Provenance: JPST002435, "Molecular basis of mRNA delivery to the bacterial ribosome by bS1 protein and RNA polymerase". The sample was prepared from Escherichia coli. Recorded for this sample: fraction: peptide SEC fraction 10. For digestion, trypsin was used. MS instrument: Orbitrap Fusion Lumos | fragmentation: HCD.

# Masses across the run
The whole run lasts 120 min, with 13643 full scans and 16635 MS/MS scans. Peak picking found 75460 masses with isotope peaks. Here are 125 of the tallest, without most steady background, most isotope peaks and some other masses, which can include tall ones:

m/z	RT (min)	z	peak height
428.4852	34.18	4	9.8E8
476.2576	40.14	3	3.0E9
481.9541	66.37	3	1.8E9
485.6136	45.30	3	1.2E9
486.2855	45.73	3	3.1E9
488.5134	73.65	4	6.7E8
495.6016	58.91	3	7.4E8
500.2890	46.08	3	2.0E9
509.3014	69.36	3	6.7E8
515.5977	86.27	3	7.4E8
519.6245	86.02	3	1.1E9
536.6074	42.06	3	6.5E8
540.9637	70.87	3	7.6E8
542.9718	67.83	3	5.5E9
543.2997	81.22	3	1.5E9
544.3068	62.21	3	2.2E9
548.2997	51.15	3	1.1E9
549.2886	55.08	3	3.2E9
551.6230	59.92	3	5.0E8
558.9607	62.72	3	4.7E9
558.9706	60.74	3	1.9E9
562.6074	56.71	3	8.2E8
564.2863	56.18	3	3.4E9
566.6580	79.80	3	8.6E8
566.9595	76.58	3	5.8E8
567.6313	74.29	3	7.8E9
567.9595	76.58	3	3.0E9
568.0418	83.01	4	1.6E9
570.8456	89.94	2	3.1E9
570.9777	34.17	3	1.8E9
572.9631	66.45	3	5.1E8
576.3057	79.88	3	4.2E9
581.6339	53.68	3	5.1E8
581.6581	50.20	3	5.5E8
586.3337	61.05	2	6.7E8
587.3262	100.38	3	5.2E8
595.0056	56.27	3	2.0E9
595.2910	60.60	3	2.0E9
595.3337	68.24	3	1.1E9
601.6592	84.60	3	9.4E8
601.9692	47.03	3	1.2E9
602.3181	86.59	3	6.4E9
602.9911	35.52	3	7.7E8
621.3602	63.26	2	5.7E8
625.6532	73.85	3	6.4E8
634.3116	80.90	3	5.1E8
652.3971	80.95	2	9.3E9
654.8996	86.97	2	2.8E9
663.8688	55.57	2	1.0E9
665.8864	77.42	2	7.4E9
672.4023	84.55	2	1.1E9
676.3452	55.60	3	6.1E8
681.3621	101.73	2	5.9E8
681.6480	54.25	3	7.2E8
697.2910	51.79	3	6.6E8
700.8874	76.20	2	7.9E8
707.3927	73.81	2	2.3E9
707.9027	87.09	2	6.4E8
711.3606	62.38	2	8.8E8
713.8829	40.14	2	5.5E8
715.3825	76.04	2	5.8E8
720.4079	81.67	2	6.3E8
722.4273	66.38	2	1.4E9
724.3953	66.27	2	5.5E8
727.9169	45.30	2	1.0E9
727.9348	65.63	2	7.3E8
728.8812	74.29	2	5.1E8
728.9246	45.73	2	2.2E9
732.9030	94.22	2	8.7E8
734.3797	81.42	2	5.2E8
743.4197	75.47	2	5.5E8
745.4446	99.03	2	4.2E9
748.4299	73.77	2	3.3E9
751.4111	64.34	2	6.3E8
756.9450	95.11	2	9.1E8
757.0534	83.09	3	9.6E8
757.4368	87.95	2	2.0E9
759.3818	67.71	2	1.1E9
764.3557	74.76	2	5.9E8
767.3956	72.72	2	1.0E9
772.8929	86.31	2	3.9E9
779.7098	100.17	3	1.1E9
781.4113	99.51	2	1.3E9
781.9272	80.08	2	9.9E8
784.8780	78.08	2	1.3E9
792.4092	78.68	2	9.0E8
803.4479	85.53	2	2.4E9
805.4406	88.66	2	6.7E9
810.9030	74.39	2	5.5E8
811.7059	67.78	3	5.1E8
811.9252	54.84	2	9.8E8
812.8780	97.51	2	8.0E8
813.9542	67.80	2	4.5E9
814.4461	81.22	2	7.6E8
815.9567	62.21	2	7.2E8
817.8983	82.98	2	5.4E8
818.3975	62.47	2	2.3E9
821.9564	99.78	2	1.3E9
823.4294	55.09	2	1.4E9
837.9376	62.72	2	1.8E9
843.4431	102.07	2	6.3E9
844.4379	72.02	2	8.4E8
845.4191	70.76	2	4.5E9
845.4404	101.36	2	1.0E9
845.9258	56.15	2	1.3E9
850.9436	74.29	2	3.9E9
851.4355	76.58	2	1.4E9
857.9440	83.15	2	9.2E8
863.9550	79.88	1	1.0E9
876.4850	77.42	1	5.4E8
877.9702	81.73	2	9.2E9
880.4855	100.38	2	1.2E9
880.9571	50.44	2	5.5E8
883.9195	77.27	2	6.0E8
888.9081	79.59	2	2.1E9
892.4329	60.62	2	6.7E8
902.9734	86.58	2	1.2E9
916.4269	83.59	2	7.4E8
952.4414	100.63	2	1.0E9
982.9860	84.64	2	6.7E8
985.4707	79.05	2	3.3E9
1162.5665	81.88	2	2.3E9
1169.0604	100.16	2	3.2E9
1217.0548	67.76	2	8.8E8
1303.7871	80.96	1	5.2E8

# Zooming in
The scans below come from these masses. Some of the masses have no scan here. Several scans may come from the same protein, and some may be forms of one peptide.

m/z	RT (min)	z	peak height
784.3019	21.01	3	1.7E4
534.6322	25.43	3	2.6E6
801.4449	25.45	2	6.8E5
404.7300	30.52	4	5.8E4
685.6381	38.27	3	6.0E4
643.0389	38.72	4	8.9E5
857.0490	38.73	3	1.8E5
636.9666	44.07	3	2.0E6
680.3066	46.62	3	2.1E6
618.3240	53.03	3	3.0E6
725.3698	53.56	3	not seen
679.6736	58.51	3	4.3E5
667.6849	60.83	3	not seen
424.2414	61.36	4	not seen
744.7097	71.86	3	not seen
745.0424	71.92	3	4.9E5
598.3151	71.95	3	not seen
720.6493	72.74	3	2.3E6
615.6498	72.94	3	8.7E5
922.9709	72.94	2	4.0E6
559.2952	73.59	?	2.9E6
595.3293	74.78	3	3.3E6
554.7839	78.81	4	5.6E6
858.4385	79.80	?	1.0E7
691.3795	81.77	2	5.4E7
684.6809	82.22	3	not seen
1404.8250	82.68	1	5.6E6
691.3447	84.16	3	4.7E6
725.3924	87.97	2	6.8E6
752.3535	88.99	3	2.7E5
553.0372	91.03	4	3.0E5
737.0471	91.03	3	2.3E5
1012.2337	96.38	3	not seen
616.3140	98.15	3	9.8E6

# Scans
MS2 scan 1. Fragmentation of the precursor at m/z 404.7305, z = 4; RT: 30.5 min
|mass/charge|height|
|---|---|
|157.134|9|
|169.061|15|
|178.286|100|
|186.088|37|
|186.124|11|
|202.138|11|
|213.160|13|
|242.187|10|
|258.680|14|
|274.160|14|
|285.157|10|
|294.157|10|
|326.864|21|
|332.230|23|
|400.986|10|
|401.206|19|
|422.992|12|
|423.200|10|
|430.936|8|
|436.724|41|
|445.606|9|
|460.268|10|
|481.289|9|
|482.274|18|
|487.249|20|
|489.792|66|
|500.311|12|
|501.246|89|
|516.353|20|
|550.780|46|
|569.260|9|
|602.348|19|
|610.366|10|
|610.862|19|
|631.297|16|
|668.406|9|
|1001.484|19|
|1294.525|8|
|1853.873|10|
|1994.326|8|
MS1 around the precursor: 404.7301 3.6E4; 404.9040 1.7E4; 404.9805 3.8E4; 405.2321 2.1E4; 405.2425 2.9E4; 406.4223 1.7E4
Top hit: GVHE[Methyl]GHVAAEVIAGKK (60%); else another sequence or form (40%)
From: Dihydrolipoyl dehydrogenase (lpdA, P0A9P2), if the peptide is right
Assignments: y3 (332.230); y4++ (202.138); y5 (516.353); y5++ (258.680); b3 (294.157); b6 (631.297); b8++ (401.206); b9++ (436.724); b10 (1001.484); b10++ (501.246); b11++ (550.780)

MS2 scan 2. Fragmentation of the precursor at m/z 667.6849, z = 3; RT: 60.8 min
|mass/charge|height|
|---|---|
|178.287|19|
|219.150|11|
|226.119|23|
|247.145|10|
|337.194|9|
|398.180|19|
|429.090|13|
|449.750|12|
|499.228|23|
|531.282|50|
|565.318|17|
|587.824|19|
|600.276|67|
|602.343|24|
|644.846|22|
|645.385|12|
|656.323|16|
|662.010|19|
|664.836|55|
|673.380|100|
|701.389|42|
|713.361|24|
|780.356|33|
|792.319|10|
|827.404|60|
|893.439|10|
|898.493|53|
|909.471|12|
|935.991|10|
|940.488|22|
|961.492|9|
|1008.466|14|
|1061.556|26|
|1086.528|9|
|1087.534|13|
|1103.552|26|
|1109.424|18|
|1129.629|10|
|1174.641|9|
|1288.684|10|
Top hit: RFAGAVAPQYLNITTGGQH (99%)
From: Nitrate reductase molybdenum cofactor assembly chaperone NarJ (narJ, P0AF27)
Assignments: y4 (398.180); y5 (499.228); y6 (600.276); y7 (713.361); y8 (827.404); y9 (940.488); y10 (1103.552); y12++ (664.836); b6 (602.343); b7 (673.380); b7++ (337.194); b9 (898.493); b9++ (449.750); b10 (1061.556); b10++ (531.282); b11 (1174.641); b11++ (587.824); b12 (1288.684); b12++ (644.846); b13++ (701.389); y10-NH3 (1086.528); y12-NH3++ (656.323); a7 (645.385); parent-NH3+++ (662.010); internal PQ (226.119)

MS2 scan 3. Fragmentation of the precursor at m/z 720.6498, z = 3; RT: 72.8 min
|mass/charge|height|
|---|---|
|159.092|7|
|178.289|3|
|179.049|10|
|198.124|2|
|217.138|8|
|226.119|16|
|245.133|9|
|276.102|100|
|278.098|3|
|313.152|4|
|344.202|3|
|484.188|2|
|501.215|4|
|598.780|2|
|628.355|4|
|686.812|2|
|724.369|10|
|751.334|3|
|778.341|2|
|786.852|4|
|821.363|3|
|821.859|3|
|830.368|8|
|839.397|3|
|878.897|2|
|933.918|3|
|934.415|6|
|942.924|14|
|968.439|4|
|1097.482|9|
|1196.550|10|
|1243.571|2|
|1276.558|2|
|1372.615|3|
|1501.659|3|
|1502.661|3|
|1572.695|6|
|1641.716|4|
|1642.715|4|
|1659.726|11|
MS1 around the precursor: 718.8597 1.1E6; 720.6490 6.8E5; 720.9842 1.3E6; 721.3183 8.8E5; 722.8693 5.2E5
Top hit: GNWQLVMHNYEEASPQPC[Carbamidomethyl] (90%)
From: Trehalose-6-phosphate hydrolase (treC, P28904)
Assignments: y1 (179.049); y2 (276.102); y4 (501.215); b10 (1243.571); b11 (1372.615); b11++ (686.812); b12 (1501.659); b12++ (751.334); b13 (1572.695); b13++ (786.852); b14 (1659.726); b14++ (830.368); b15++ (878.897); b16++ (942.924); y4-NH3 (484.188); b13-NH3++ (778.341); b14-H2O (1641.716); b14-NH3 (1642.715); b14-H2O++ (821.363); b14-NH3++ (821.859); b16-H2O++ (933.918); b16-NH3++ (934.415); internal PQ-CO (198.124); internal PQ (226.119); internal SPQ (313.152); internal LVM (344.202); imm. W (159.092); b12 13C (1502.661)

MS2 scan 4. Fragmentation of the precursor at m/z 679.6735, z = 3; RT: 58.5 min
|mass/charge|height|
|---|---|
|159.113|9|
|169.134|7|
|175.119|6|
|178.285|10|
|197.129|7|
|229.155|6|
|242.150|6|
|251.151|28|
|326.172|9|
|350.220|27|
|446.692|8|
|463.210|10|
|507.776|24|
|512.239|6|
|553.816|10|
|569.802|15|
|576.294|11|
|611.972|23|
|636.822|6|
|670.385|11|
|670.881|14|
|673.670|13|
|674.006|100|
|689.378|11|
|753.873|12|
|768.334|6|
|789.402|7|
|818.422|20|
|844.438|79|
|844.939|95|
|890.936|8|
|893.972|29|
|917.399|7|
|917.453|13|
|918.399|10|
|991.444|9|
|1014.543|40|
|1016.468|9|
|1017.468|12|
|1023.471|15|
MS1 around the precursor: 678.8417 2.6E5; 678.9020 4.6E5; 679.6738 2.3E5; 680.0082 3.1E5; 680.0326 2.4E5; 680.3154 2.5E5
Top hit: E[Methyl]LC[Carbamidomethyl]QNHNIPVELIQC[Carbamidomethyl]R (40%); else another sequence or form (60%)
From: PTS system galactitol-specific EIIB component (gatB, P37188), if the peptide is right
Assignments: y1 (175.119); y3 (463.210); y4 (576.294); y5 (689.378); y6 (818.422); y8 (1014.543); y8++ (507.776); y14++ (890.936); b8 (1023.471); b8++ (512.239); b7-H2O++ (446.692); a2 (229.155); parent-H2O+++ (673.670); internal PVE (326.172)

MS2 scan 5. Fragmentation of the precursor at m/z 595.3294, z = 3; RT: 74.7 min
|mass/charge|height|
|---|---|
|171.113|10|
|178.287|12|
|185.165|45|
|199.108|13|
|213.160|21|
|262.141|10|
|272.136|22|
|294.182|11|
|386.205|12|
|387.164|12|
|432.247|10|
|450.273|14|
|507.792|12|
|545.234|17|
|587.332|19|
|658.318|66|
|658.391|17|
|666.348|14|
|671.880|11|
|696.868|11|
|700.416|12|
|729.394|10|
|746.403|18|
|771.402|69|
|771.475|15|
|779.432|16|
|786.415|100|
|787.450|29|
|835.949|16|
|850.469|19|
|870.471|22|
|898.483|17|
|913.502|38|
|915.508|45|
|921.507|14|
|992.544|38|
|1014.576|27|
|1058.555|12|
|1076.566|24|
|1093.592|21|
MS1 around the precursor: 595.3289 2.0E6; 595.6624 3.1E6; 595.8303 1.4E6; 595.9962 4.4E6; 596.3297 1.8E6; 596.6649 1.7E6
Top hit: LVNDTYGHLIGDVVLR (90%)
From: Diguanylate cyclase DgcZ (dgcZ, P31129)
Assignments: y6 (658.391); y7 (771.475); y12++ (671.880); y13++ (729.394); y14++ (786.415); y15++ (835.949); b2 (213.160); a2 (185.165)

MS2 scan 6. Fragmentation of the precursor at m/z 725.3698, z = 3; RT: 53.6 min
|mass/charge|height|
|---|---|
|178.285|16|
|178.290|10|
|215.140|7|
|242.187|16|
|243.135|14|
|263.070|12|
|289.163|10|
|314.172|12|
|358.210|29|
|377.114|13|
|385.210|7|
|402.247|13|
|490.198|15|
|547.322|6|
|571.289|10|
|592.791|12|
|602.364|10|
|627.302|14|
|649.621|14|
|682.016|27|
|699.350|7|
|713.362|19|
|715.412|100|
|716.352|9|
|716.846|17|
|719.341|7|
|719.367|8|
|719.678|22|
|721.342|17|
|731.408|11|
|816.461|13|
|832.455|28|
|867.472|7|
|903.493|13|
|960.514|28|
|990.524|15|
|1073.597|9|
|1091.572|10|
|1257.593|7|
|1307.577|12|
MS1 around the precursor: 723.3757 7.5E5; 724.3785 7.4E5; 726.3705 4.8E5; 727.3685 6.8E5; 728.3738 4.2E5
Top hit: LEAAWQQQQTSSTPAATVTR (99%)
From: Transcriptional regulatory protein YpdB (ypdB, P0AE40)
Assignments: y5 (547.322); y7 (715.412); y7++ (358.210); y8 (816.461); y9 (903.493); y10 (990.524); y11 (1091.572); b2 (243.135); b3 (314.172); b4 (385.210); b5 (571.289); b6 (699.350); a2 (215.140); parent-H2O+++ (719.367)

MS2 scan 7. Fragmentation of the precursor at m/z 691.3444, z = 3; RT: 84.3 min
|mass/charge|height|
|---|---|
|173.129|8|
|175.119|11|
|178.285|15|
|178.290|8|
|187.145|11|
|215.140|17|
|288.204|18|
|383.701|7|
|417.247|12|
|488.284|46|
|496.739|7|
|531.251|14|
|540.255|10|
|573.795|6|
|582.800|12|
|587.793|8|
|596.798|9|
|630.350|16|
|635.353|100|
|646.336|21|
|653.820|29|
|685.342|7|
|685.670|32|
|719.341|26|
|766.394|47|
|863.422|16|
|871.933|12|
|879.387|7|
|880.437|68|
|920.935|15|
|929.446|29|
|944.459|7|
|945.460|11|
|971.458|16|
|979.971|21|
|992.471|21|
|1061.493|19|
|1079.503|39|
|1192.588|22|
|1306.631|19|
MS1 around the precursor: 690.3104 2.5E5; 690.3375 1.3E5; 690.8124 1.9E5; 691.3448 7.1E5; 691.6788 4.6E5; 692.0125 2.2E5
Top hit: ITDYRDVESLNMFAELR (99%)
From: Trehalose-6-phosphate hydrolase (treC, P28904)
Assignments: y1 (175.119); y2 (288.204); y3 (417.247); y4 (488.284); y5 (635.353); y6 (766.394); y6++ (383.701); y7 (880.437); y14++ (871.933); y15++ (929.446); y16++ (979.971); b2 (215.140); b7 (863.422); b8 (992.471); b8++ (496.739); b9 (1079.503); b9++ (540.255); b10 (1192.588); b10++ (596.798); b11 (1306.631); b11++ (653.820); b12++ (719.341); y15-NH3++ (920.935); y16-NH3++ (971.458); b9-H2O (1061.493); b9-H2O++ (531.251); b10-H2O++ (587.793); a2 (187.145); parent-H2O+++ (685.342); parent-NH3+++ (685.670)

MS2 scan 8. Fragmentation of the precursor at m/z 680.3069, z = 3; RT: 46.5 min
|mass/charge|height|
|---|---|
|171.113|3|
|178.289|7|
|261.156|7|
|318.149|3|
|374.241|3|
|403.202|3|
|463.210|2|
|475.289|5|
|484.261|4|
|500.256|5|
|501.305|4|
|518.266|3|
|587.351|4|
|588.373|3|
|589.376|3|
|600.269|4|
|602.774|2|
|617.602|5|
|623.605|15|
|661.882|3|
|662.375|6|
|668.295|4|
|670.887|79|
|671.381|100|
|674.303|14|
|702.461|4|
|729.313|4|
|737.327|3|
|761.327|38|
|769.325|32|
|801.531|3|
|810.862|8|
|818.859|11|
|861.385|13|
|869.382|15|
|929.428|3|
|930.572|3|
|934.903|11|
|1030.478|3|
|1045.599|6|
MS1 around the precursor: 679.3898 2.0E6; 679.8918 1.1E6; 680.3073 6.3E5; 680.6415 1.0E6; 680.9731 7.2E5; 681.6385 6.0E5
Top hit: GLM[Oxidation]TVGEMSSTSLEHC[Carbamidomethyl]QR (99%)
From: Trehalose-6-phosphate hydrolase (treC, P28904)
Assignments: y3 (463.210); y4 (600.269); y5 (729.313); y7 (929.428); y8 (1030.478); y10++ (602.774); y11++ (668.295); y13++ (761.327); y14++ (810.862); y15++ (861.385); y16++ (934.903); y16+++ (623.605); b2 (171.113); b3 (318.149); b5 (518.266); b5-H2O (500.256); parent-H2O+++ (674.303)

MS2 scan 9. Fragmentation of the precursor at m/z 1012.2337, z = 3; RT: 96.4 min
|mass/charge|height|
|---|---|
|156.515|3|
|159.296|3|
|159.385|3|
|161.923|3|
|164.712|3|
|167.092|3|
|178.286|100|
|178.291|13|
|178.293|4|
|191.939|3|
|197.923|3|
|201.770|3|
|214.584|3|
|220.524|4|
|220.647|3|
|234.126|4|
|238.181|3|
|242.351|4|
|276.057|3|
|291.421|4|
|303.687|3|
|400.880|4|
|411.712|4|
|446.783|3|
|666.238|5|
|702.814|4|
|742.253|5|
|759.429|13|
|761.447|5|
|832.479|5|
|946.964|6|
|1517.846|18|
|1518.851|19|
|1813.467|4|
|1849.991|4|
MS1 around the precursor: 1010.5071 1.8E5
Top hit: VGYRVLMTLLRSAGSPVPFGATATLITDK (45%); else another sequence or form (55%)
From: Probable outer membrane usher protein LpfC' (lpfC', Q8X5K8), if the peptide is right
Assignments: y7 (761.447); b14 (1517.846); b14++ (759.429); b14 13C (1518.851)

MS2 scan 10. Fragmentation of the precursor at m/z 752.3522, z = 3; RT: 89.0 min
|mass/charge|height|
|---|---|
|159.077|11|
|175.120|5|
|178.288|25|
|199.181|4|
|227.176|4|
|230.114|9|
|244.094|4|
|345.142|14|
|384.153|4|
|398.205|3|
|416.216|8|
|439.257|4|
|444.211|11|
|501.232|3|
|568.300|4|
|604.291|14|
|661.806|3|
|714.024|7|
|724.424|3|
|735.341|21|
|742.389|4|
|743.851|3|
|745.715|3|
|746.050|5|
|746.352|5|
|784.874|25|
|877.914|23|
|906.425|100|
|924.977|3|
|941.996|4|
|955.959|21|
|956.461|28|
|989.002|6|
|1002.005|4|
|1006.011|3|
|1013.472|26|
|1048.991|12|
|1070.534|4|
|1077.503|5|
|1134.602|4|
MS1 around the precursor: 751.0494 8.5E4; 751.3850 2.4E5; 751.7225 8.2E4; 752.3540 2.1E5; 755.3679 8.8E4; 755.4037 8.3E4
Top hit: TGADVGWVFDLEGEEGFRDR (99%)
From: Shikimate kinase 1 (aroK, P0A6D9)
Assignments: y1 (175.120); y10++ (604.291); y11++ (661.806); y12++ (735.341); y13++ (784.874); y14++ (877.914); y15++ (906.425); y16++ (955.959); y17++ (1013.472); y18++ (1048.991); y19++ (1077.503); b2 (159.077); b3 (230.114); b4 (345.142); b5 (444.211); b6 (501.232); a5 (416.216); parent-H2O+++ (746.352); internal GAD (244.094); y16++ 13C (956.461)

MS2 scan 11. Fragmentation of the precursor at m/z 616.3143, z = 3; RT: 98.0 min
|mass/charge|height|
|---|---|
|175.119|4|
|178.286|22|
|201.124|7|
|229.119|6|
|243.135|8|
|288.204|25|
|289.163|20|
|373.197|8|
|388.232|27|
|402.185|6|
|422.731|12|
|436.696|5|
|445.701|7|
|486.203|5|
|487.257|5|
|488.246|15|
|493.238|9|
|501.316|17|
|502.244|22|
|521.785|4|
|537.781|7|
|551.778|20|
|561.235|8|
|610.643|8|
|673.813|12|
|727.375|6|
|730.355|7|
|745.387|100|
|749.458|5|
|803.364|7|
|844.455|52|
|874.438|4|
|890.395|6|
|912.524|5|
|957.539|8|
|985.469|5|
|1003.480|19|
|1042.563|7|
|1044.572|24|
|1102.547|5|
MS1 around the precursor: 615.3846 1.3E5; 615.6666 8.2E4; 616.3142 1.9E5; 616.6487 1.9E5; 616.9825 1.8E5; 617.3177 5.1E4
Top hit: unknown

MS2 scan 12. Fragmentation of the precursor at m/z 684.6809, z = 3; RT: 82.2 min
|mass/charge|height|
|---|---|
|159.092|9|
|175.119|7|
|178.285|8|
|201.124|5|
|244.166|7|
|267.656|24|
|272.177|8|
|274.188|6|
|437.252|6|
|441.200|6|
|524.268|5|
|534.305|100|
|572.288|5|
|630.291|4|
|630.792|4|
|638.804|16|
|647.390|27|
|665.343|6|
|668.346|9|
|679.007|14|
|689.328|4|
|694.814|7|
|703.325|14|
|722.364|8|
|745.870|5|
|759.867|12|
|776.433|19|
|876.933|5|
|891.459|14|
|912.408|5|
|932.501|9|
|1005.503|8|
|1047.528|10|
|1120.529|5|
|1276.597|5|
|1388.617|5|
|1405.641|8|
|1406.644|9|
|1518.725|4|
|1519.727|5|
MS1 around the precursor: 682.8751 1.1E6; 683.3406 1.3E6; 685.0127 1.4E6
Top hit: WIDHLGPLDNDELPYVR (99%)
From: Diguanylate cyclase DgcZ (dgcZ, P31129)
Assignments: y1 (175.119); y2 (274.188); y3 (437.252); y4 (534.305); y4++ (267.656); y5 (647.390); y6 (776.433); y7 (891.459); y8 (1005.503); y9 (1120.529); y15++ (876.933); b5 (665.343); b6 (722.364); b8 (932.501); b9 (1047.528); b9++ (524.268); b11 (1276.597); b11++ (638.804); b12 (1405.641); b12++ (703.325); b13 (1518.725); b13++ (759.867); b10-H2O++ (572.288); b11-NH3++ (630.291); b12-NH3 (1388.617); b12-NH3++ (694.814); a2 (272.177); parent-NH3+++ (679.007); imm. W (159.092); b11-NH3++ 13C (630.792); b12 13C (1406.644); b13 13C (1519.727)

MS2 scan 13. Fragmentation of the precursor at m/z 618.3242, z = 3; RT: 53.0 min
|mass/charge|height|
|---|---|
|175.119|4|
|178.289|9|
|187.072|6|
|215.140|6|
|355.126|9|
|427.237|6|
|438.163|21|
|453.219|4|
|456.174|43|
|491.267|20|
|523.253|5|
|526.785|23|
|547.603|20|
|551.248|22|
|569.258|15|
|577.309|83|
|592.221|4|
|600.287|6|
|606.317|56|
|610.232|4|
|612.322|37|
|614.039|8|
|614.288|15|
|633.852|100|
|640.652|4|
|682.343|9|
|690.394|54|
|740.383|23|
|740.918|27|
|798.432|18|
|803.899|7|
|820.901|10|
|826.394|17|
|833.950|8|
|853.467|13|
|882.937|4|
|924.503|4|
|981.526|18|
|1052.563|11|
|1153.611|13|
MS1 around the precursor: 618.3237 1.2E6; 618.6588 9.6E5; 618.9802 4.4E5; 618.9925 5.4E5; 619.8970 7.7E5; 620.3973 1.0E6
Top hit: EGADTLITAGAIQSNHVR (99%)
From: D-cysteine desulfhydrase (dcyD, Q8XBC7)
Assignments: y1 (175.119); y5 (612.322); y6 (740.383); y7 (853.467); y7++ (427.237); y8 (924.503); y9 (981.526); y9++ (491.267); y10 (1052.563); y10++ (526.785); y11 (1153.611); y11++ (577.309); y12++ (633.852); y13++ (690.394); y14++ (740.918); y15++ (798.432); y16++ (833.950); b2 (187.072); b4-H2O (355.126); b5-H2O (456.174); b6-H2O (569.258); b7-H2O (682.343); internal TL (215.140)

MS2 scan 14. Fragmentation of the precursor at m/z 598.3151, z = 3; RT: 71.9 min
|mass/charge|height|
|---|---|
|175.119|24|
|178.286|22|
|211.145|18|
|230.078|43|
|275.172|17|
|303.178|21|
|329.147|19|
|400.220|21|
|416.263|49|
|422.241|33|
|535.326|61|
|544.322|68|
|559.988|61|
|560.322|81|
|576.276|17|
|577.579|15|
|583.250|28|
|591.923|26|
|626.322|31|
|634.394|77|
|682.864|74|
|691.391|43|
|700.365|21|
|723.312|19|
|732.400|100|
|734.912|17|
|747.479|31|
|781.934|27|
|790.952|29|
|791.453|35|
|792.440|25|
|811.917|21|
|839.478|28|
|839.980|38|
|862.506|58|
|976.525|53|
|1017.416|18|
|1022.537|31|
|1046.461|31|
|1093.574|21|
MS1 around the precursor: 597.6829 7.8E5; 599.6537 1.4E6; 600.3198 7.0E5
Top hit: AVTQTAQAC[Carbamidomethyl]DLVIFGAK (99%)
From: Glucose-6-phosphate 1-dehydrogenase (zwf, P0AC53)
Assignments: y3 (275.172); y4 (422.241); y5 (535.326); y6 (634.394); y7 (747.479); y8 (862.506); y9 (1022.537); y10 (1093.574); y15++ (811.917); b4 (400.220); b7 (700.365); b10 (1046.461)

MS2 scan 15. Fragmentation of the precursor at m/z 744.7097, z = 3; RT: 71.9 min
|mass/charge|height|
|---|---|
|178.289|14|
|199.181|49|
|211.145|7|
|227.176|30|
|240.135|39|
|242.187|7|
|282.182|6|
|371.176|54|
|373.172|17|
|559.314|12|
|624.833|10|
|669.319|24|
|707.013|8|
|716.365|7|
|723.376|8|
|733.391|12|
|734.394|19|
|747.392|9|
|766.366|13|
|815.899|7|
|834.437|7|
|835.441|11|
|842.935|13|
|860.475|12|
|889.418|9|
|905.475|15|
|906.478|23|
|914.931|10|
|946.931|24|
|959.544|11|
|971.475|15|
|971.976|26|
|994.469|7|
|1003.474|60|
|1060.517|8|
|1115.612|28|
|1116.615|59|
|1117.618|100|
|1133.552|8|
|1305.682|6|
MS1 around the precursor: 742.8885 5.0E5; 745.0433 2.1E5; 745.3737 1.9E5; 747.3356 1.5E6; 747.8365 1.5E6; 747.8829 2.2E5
Top hit: IILDM[Oxidation]VFNHTSTQHAWFR (90%)
From: Trehalose-6-phosphate hydrolase (treC, P28904)
Assignments: y5 (716.365); y9 (1133.552); y12++ (766.366); y13++ (815.899); y14++ (889.418); y15++ (946.931); y16++ (1003.474); y16+++ (669.319); y17+++ (707.013); b2 (227.176); y15-CH4SO++ (914.931); y16-CH4SO++ (971.475); y16-H2O++ (994.469); a2 (199.181); parent-CH4SO+++ (723.376); y16-CH4SO++ 13C (971.976)

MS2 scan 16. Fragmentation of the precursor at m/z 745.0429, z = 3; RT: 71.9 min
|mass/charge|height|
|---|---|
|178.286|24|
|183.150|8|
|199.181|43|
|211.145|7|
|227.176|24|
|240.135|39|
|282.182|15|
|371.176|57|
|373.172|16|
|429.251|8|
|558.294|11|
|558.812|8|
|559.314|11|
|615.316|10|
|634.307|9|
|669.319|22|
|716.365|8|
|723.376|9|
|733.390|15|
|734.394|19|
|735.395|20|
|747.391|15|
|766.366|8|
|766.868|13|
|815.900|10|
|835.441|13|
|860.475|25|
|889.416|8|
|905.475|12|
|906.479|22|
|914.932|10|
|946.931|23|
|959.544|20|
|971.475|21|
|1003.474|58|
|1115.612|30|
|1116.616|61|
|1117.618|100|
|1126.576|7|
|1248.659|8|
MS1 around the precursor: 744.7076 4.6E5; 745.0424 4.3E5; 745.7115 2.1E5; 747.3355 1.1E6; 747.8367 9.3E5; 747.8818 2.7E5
Top hit: IILDM[Oxidation]VFNHTSTQHAWFR isolated at M+1 (90%)
From: Trehalose-6-phosphate hydrolase (treC, P28904)
Assignments: y5 (716.365); y12++ (766.366); y13++ (815.900); y14++ (889.416); y15++ (946.931); y16++ (1003.474); y16+++ (669.319); b2 (227.176); y15-CH4SO++ (914.932); y16-CH4SO++ (971.475); a2 (199.181); parent-CH4SO+++ (723.376); y12++ 13C (766.868)

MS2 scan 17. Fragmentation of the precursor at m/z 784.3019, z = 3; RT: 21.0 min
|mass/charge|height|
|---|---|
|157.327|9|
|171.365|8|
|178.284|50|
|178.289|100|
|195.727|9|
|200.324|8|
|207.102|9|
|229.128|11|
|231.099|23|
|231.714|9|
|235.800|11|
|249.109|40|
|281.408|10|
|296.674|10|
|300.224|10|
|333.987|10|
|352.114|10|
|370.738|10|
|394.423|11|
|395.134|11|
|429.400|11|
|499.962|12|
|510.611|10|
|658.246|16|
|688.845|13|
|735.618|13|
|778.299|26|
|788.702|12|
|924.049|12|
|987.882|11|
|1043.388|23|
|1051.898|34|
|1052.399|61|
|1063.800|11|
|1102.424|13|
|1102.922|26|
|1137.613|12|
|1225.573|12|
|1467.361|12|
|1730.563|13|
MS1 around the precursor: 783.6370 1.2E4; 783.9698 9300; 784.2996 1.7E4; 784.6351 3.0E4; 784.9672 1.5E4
Top hit: unidentified

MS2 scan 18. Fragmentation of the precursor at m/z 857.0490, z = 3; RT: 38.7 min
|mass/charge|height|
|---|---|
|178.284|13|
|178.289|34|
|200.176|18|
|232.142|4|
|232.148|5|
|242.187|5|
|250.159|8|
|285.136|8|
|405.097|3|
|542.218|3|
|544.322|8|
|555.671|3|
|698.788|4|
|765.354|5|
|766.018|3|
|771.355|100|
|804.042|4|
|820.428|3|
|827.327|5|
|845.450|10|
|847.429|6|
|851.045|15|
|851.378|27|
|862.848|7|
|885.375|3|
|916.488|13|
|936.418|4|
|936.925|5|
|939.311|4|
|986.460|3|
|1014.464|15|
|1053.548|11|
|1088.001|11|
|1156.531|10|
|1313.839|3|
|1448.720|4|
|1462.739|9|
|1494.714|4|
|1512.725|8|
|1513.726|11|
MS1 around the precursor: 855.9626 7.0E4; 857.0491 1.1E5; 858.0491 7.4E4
Top hit: C[Carbamidomethyl]PHFGVC[Carbamidomethyl]GGC[Carbamidomethyl]QQQHASVDLQQR (90%)
From: 23S rRNA (uracil(1939)-C(5))-methyltransferase RlmD (rlmD, Q8XED8)
Assignments: y4 (544.322); y7 (845.450); y8 (916.488); y9 (1053.548); y16++ (936.418); y18++ (1014.464); y19++ (1088.001); y20++ (1156.531); y20+++ (771.355); b4 (542.218); b14++ (827.327); b15++ (862.848); parent-H2O+++ (851.045); parent-NH3+++ (851.378); y16++ 13C (936.925)

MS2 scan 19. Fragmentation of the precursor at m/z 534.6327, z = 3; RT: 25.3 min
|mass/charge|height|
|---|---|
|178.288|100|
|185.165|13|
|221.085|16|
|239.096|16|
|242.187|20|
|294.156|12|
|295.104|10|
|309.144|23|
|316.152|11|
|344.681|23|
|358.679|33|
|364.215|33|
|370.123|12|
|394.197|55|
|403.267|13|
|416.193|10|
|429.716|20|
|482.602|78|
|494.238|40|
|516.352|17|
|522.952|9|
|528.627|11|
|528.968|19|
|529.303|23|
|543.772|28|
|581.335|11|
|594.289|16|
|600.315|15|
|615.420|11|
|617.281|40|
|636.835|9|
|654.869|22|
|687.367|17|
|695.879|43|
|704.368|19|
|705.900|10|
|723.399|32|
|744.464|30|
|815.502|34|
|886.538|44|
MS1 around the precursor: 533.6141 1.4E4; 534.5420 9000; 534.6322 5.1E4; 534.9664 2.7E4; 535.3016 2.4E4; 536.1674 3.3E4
Top hit: GVHEGHVAAEVIAGKK (99%)
From: Dihydrolipoyl dehydrogenase (lpdA, P0A9P2)
Assignments: y4 (403.267); y5 (516.352); y6 (615.420); y7 (744.464); y8 (815.502); y9 (886.538); y13++ (654.869); y14++ (723.399); y14+++ (482.602); b3 (294.156); b6 (617.281); b6++ (309.144); b7++ (358.679); b8++ (394.197); b9++ (429.716); b10++ (494.238); b11++ (543.772); b12++ (600.315); parent-H2O+++ (528.627)

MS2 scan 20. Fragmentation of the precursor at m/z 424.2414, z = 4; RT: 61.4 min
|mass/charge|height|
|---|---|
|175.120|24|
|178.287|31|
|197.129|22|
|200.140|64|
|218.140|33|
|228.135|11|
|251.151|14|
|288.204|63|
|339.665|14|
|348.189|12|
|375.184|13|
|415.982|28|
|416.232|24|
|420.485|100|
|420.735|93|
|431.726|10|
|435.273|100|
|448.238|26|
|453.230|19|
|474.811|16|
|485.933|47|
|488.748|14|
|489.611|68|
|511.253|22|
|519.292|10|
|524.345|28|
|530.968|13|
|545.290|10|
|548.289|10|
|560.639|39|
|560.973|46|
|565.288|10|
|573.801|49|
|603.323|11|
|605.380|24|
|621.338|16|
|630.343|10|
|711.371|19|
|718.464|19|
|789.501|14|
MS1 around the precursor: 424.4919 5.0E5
Top hit: NLPKEDAHALGIFLR (99%)
From: Nitrate reductase molybdenum cofactor assembly chaperone NarJ (narJ, P0AF27)
Assignments: y1 (175.120); y2 (288.204); y3 (435.273); y3++ (218.140); y5 (605.380); y6 (718.464); y7 (789.501); y11++ (621.338); y13+++ (489.611); b2 (228.135); b8++ (453.230); b9++ (488.748); b10++ (545.290); b11++ (573.801); b12++ (630.343); a2 (200.140)

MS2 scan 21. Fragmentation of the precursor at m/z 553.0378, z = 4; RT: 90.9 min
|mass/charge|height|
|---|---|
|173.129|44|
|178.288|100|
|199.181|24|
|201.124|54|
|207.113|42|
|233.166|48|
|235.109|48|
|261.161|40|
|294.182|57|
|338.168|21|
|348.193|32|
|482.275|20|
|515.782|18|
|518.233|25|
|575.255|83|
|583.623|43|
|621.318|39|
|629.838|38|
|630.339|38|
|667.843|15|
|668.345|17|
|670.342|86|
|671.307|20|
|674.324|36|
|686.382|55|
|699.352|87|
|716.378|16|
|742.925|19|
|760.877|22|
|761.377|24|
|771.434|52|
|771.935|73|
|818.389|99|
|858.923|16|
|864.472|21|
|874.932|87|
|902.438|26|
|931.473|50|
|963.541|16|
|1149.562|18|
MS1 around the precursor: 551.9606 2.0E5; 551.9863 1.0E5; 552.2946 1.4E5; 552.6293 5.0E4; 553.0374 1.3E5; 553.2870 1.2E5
Top hit: ISFLIDADGKIEHVFDDFK (99%)
From: Putative peroxiredoxin bcp (bcp, P0AE54)
Assignments: y2 (294.182); y5 (671.307); y9 (1149.562); y11++ (667.843); y13++ (760.877); y14++ (818.389); y15++ (874.932); y15+++ (583.623); y16++ (931.473); y16+++ (621.318); y17+++ (670.342); y18+++ (699.352); b2 (201.124); b3 (348.193); a2 (173.129); internal SF-CO (207.113); internal FL-CO (233.166); internal SF (235.109); internal FL (261.161); y11++ 13C (668.345); y13++ 13C (761.377)

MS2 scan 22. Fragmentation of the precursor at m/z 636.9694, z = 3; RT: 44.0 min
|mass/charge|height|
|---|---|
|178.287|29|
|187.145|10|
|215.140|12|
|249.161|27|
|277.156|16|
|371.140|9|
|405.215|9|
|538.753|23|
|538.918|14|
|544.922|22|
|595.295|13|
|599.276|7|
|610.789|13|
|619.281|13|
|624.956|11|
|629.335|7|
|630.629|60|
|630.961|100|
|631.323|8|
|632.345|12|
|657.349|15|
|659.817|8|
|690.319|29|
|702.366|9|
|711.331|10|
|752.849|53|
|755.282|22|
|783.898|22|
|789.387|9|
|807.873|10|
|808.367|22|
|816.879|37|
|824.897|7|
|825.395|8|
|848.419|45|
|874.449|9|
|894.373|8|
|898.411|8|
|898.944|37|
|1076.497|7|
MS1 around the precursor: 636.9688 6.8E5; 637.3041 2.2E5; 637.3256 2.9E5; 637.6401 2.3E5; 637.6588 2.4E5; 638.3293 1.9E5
Top hit: IYQGEEIGM[Oxidation]TNPHFTR (90%)
From: Trehalose-6-phosphate hydrolase (treC, P28904)
Assignments: y5 (657.349); y9 (1076.497); y9++ (538.753); y10++ (595.295); y11++ (659.817); y13++ (752.849); y14++ (816.879); y14+++ (544.922); y15++ (898.411); y15+++ (599.276); b2 (277.156); b3 (405.215); y14-H2O++ (807.873); b14-H2O++ (808.367); a2 (249.161)

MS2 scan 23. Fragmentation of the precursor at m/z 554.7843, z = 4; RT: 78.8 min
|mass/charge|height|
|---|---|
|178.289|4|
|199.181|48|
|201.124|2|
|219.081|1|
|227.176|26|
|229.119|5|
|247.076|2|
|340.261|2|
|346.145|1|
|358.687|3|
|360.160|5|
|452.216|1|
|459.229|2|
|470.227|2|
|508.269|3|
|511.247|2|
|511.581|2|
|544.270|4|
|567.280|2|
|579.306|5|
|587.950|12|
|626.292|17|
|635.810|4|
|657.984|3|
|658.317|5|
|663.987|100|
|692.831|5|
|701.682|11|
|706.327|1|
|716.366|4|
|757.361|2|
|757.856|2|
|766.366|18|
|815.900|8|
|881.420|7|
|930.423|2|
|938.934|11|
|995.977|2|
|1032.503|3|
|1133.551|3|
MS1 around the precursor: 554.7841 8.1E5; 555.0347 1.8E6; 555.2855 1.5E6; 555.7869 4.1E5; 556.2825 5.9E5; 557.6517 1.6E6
Compared with scan 15, the neutral mass is about 16.00 Da lighter. The peaks in common include that scan's b2, y5, y9, y12++ and y13++. Moved by the same mass, divided by the ion's charge: that scan's y14++ to 881.420, y15++ to 938.934, y16+++ to 663.987, y17+++ to 701.682.
Top hit: IILDMVFNHTSTQHAWFR (99%)
From: Trehalose-6-phosphate hydrolase (treC, P28904)
Assignments: y3 (508.269); y4 (579.306); y5 (716.366); y5++ (358.687); y8 (1032.503); y9 (1133.551); y9++ (567.280); y10++ (635.810); y11++ (692.831); y12++ (766.366); y12+++ (511.247); y13++ (815.900); y13+++ (544.270); y14++ (881.420); y14+++ (587.950); y15++ (938.934); y15+++ (626.292); y16+++ (663.987); y17+++ (701.682); b2 (227.176); b3 (340.261); y12-H2O++ (757.361); y12-NH3++ (757.856); y15-NH3++ (930.423); a2 (199.181); internal LD-CO (201.124); internal DM-CO (219.081); internal LD (229.119); internal DM (247.076); internal DMV (346.145); internal LDM (360.160); internal LDMV (459.229); y12+++ 13C (511.581)

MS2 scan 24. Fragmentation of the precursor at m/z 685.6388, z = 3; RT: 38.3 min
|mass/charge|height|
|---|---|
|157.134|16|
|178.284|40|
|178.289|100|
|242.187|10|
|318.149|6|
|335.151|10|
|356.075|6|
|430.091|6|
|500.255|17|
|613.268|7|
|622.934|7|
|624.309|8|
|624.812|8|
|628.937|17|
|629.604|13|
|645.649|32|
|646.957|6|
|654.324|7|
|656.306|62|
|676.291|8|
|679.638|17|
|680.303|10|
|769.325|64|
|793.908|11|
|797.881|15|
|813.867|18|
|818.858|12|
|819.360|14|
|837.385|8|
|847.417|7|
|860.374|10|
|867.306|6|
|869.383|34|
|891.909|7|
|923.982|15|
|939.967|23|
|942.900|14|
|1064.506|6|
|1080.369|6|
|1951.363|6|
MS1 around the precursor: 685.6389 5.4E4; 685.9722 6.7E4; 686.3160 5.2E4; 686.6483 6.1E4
Compared with scan 8, this peptide measures about 16.00 Da heavier. Shared peaks include that scan's b3. Moved by the same mass, divided by the ion's charge: that scan's y11++ to 676.291, y13++ to 769.325, y14++ to 818.858, y15++ to 869.383, y16++ to 942.900.
Top hit: GLM[Oxidation]TVGEM[Oxidation]SSTSLEHC[Carbamidomethyl]QR (90%)
From: Trehalose-6-phosphate hydrolase (treC, P28904)
Assignments: y11++ (676.291); y13++ (769.325); y14++ (818.858); y15++ (869.383); y16++ (942.900); y16+++ (628.937); b3 (318.149); y15-CH4SO++ (837.385); y15-H2O++ (860.374); b5-H2O (500.255); parent-H2O+++ (679.638); y14++ 13C (819.360)

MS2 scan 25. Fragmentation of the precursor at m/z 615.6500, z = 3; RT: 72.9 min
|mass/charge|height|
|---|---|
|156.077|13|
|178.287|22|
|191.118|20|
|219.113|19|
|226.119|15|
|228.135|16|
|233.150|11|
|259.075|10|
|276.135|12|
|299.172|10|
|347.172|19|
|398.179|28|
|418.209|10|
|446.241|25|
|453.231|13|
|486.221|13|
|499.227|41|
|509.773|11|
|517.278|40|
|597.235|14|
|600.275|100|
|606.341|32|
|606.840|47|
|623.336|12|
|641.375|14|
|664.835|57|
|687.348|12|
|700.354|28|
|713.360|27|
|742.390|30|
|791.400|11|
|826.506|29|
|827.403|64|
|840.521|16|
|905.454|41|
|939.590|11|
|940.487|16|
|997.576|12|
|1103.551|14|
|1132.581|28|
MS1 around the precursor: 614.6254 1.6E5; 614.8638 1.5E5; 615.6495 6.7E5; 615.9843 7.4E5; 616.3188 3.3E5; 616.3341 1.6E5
Relative to scan 2, this peptide measures about 156.10 Da lighter. The peaks in common include scan 2's y4, y5, y6, y7, y8, y9, y10 and y12++. Shifted by that mass: scan 2's b6 to 446.241 (b5 here), b7 to 517.278 (b6 here), b9 to 742.390 (b8 here), b10 to 905.454 (b9 here), b12 to 1132.581 (b11 here).
Top hit: FAGAVAPQYLNITTGGQH (99%)
From: Nitrate reductase molybdenum cofactor assembly chaperone NarJ (narJ, P0AF27)
Assignments: y1 (156.077); y4 (398.179); y5 (499.227); y6 (600.275); y7 (713.360); y8 (827.403); y9 (940.487); y10 (1103.551); y12++ (664.835); y13++ (700.354); b2 (219.113); b3 (276.135); b4 (347.172); b5 (446.241); b6 (517.278); b8 (742.390); b9 (905.454); b11 (1132.581); a2 (191.118); internal PQ (226.119); internal LN (228.135); internal AGAV (299.172)

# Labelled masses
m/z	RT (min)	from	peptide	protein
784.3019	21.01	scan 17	not assigned	-
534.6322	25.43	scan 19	GVHEGHVAAEVIAGKK	lpdA
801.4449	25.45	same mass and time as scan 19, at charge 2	GVHEGHVAAEVIAGKK	lpdA
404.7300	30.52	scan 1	GVHE[Methyl]GHVAAEVIAGKK (uncertain)	lpdA, if the peptide is right
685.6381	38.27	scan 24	GLM[Oxidation]TVGEM[Oxidation]SSTSLEHC[Carbamidomethyl]QR	treC
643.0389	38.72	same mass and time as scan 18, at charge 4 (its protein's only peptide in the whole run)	C[Carbamidomethyl]PHFGVC[Carbamidomethyl]GGC[Carbamidomethyl]QQQHASVDLQQR	rlmD (rests on one peptide)
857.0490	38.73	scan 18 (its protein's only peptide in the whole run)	C[Carbamidomethyl]PHFGVC[Carbamidomethyl]GGC[Carbamidomethyl]QQQHASVDLQQR	rlmD (rests on one peptide)
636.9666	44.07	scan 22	IYQGEEIGM[Oxidation]TNPHFTR	treC
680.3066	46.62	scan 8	GLM[Oxidation]TVGEMSSTSLEHC[Carbamidomethyl]QR	treC
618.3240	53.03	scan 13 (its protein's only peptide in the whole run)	EGADTLITAGAIQSNHVR	dcyD (rests on one peptide)
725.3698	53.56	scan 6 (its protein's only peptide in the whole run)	LEAAWQQQQTSSTPAATVTR	ypdB (rests on one peptide)
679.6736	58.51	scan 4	E[Methyl]LC[Carbamidomethyl]QNHNIPVELIQC[Carbamidomethyl]R (only a guess)	gatB, if the peptide is right
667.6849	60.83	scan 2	RFAGAVAPQYLNITTGGQH	narJ
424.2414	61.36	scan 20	NLPKEDAHALGIFLR	narJ
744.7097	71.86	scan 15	IILDM[Oxidation]VFNHTSTQHAWFR	treC
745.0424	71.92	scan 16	IILDM[Oxidation]VFNHTSTQHAWFR isolated at M+1	treC
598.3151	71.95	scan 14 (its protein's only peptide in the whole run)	AVTQTAQAC[Carbamidomethyl]DLVIFGAK	zwf (rests on one peptide)
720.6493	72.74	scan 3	GNWQLVMHNYEEASPQPC[Carbamidomethyl]	treC
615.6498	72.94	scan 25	FAGAVAPQYLNITTGGQH	narJ
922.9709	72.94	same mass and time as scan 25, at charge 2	FAGAVAPQYLNITTGGQH	narJ
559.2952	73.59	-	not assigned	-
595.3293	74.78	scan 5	LVNDTYGHLIGDVVLR	dgcZ
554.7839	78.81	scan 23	IILDMVFNHTSTQHAWFR	treC
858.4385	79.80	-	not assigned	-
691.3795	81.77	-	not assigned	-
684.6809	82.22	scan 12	WIDHLGPLDNDELPYVR	dgcZ
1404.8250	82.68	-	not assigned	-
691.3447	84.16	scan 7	ITDYRDVESLNMFAELR	treC
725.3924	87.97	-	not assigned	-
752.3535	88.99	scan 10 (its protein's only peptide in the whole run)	TGADVGWVFDLEGEEGFRDR	aroK (rests on one peptide)
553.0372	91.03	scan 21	ISFLIDADGKIEHVFDDFK	bcp
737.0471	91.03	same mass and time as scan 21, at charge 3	ISFLIDADGKIEHVFDDFK	bcp
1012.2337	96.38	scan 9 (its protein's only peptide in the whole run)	VGYRVLMTLLRSAGSPVPFGATATLITDK (only a guess)	lpfC', if the peptide is right (rests on one peptide)
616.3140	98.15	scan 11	not assigned	-

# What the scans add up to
- Scans 2, 20 and 25: 3 peptides of Nitrate reductase molybdenum cofactor assembly chaperone NarJ (narJ, P0AF27). These scans cover residues 34-48 and 218-236 of its 236 residues.
- Scans 3, 7, 8, 15, 16, 22, 23 and 24: 5 peptides of Trehalose-6-phosphate hydrolase (treC, P28904). These scans cover residues 97-114, 245-262, 360-392 and 519-536 of its 551 residues.
- Scans 5 and 12: 2 peptides of Diguanylate cyclase DgcZ (dgcZ, P31129). These scans cover residues 57-73 and 171-186 of its 296 residues.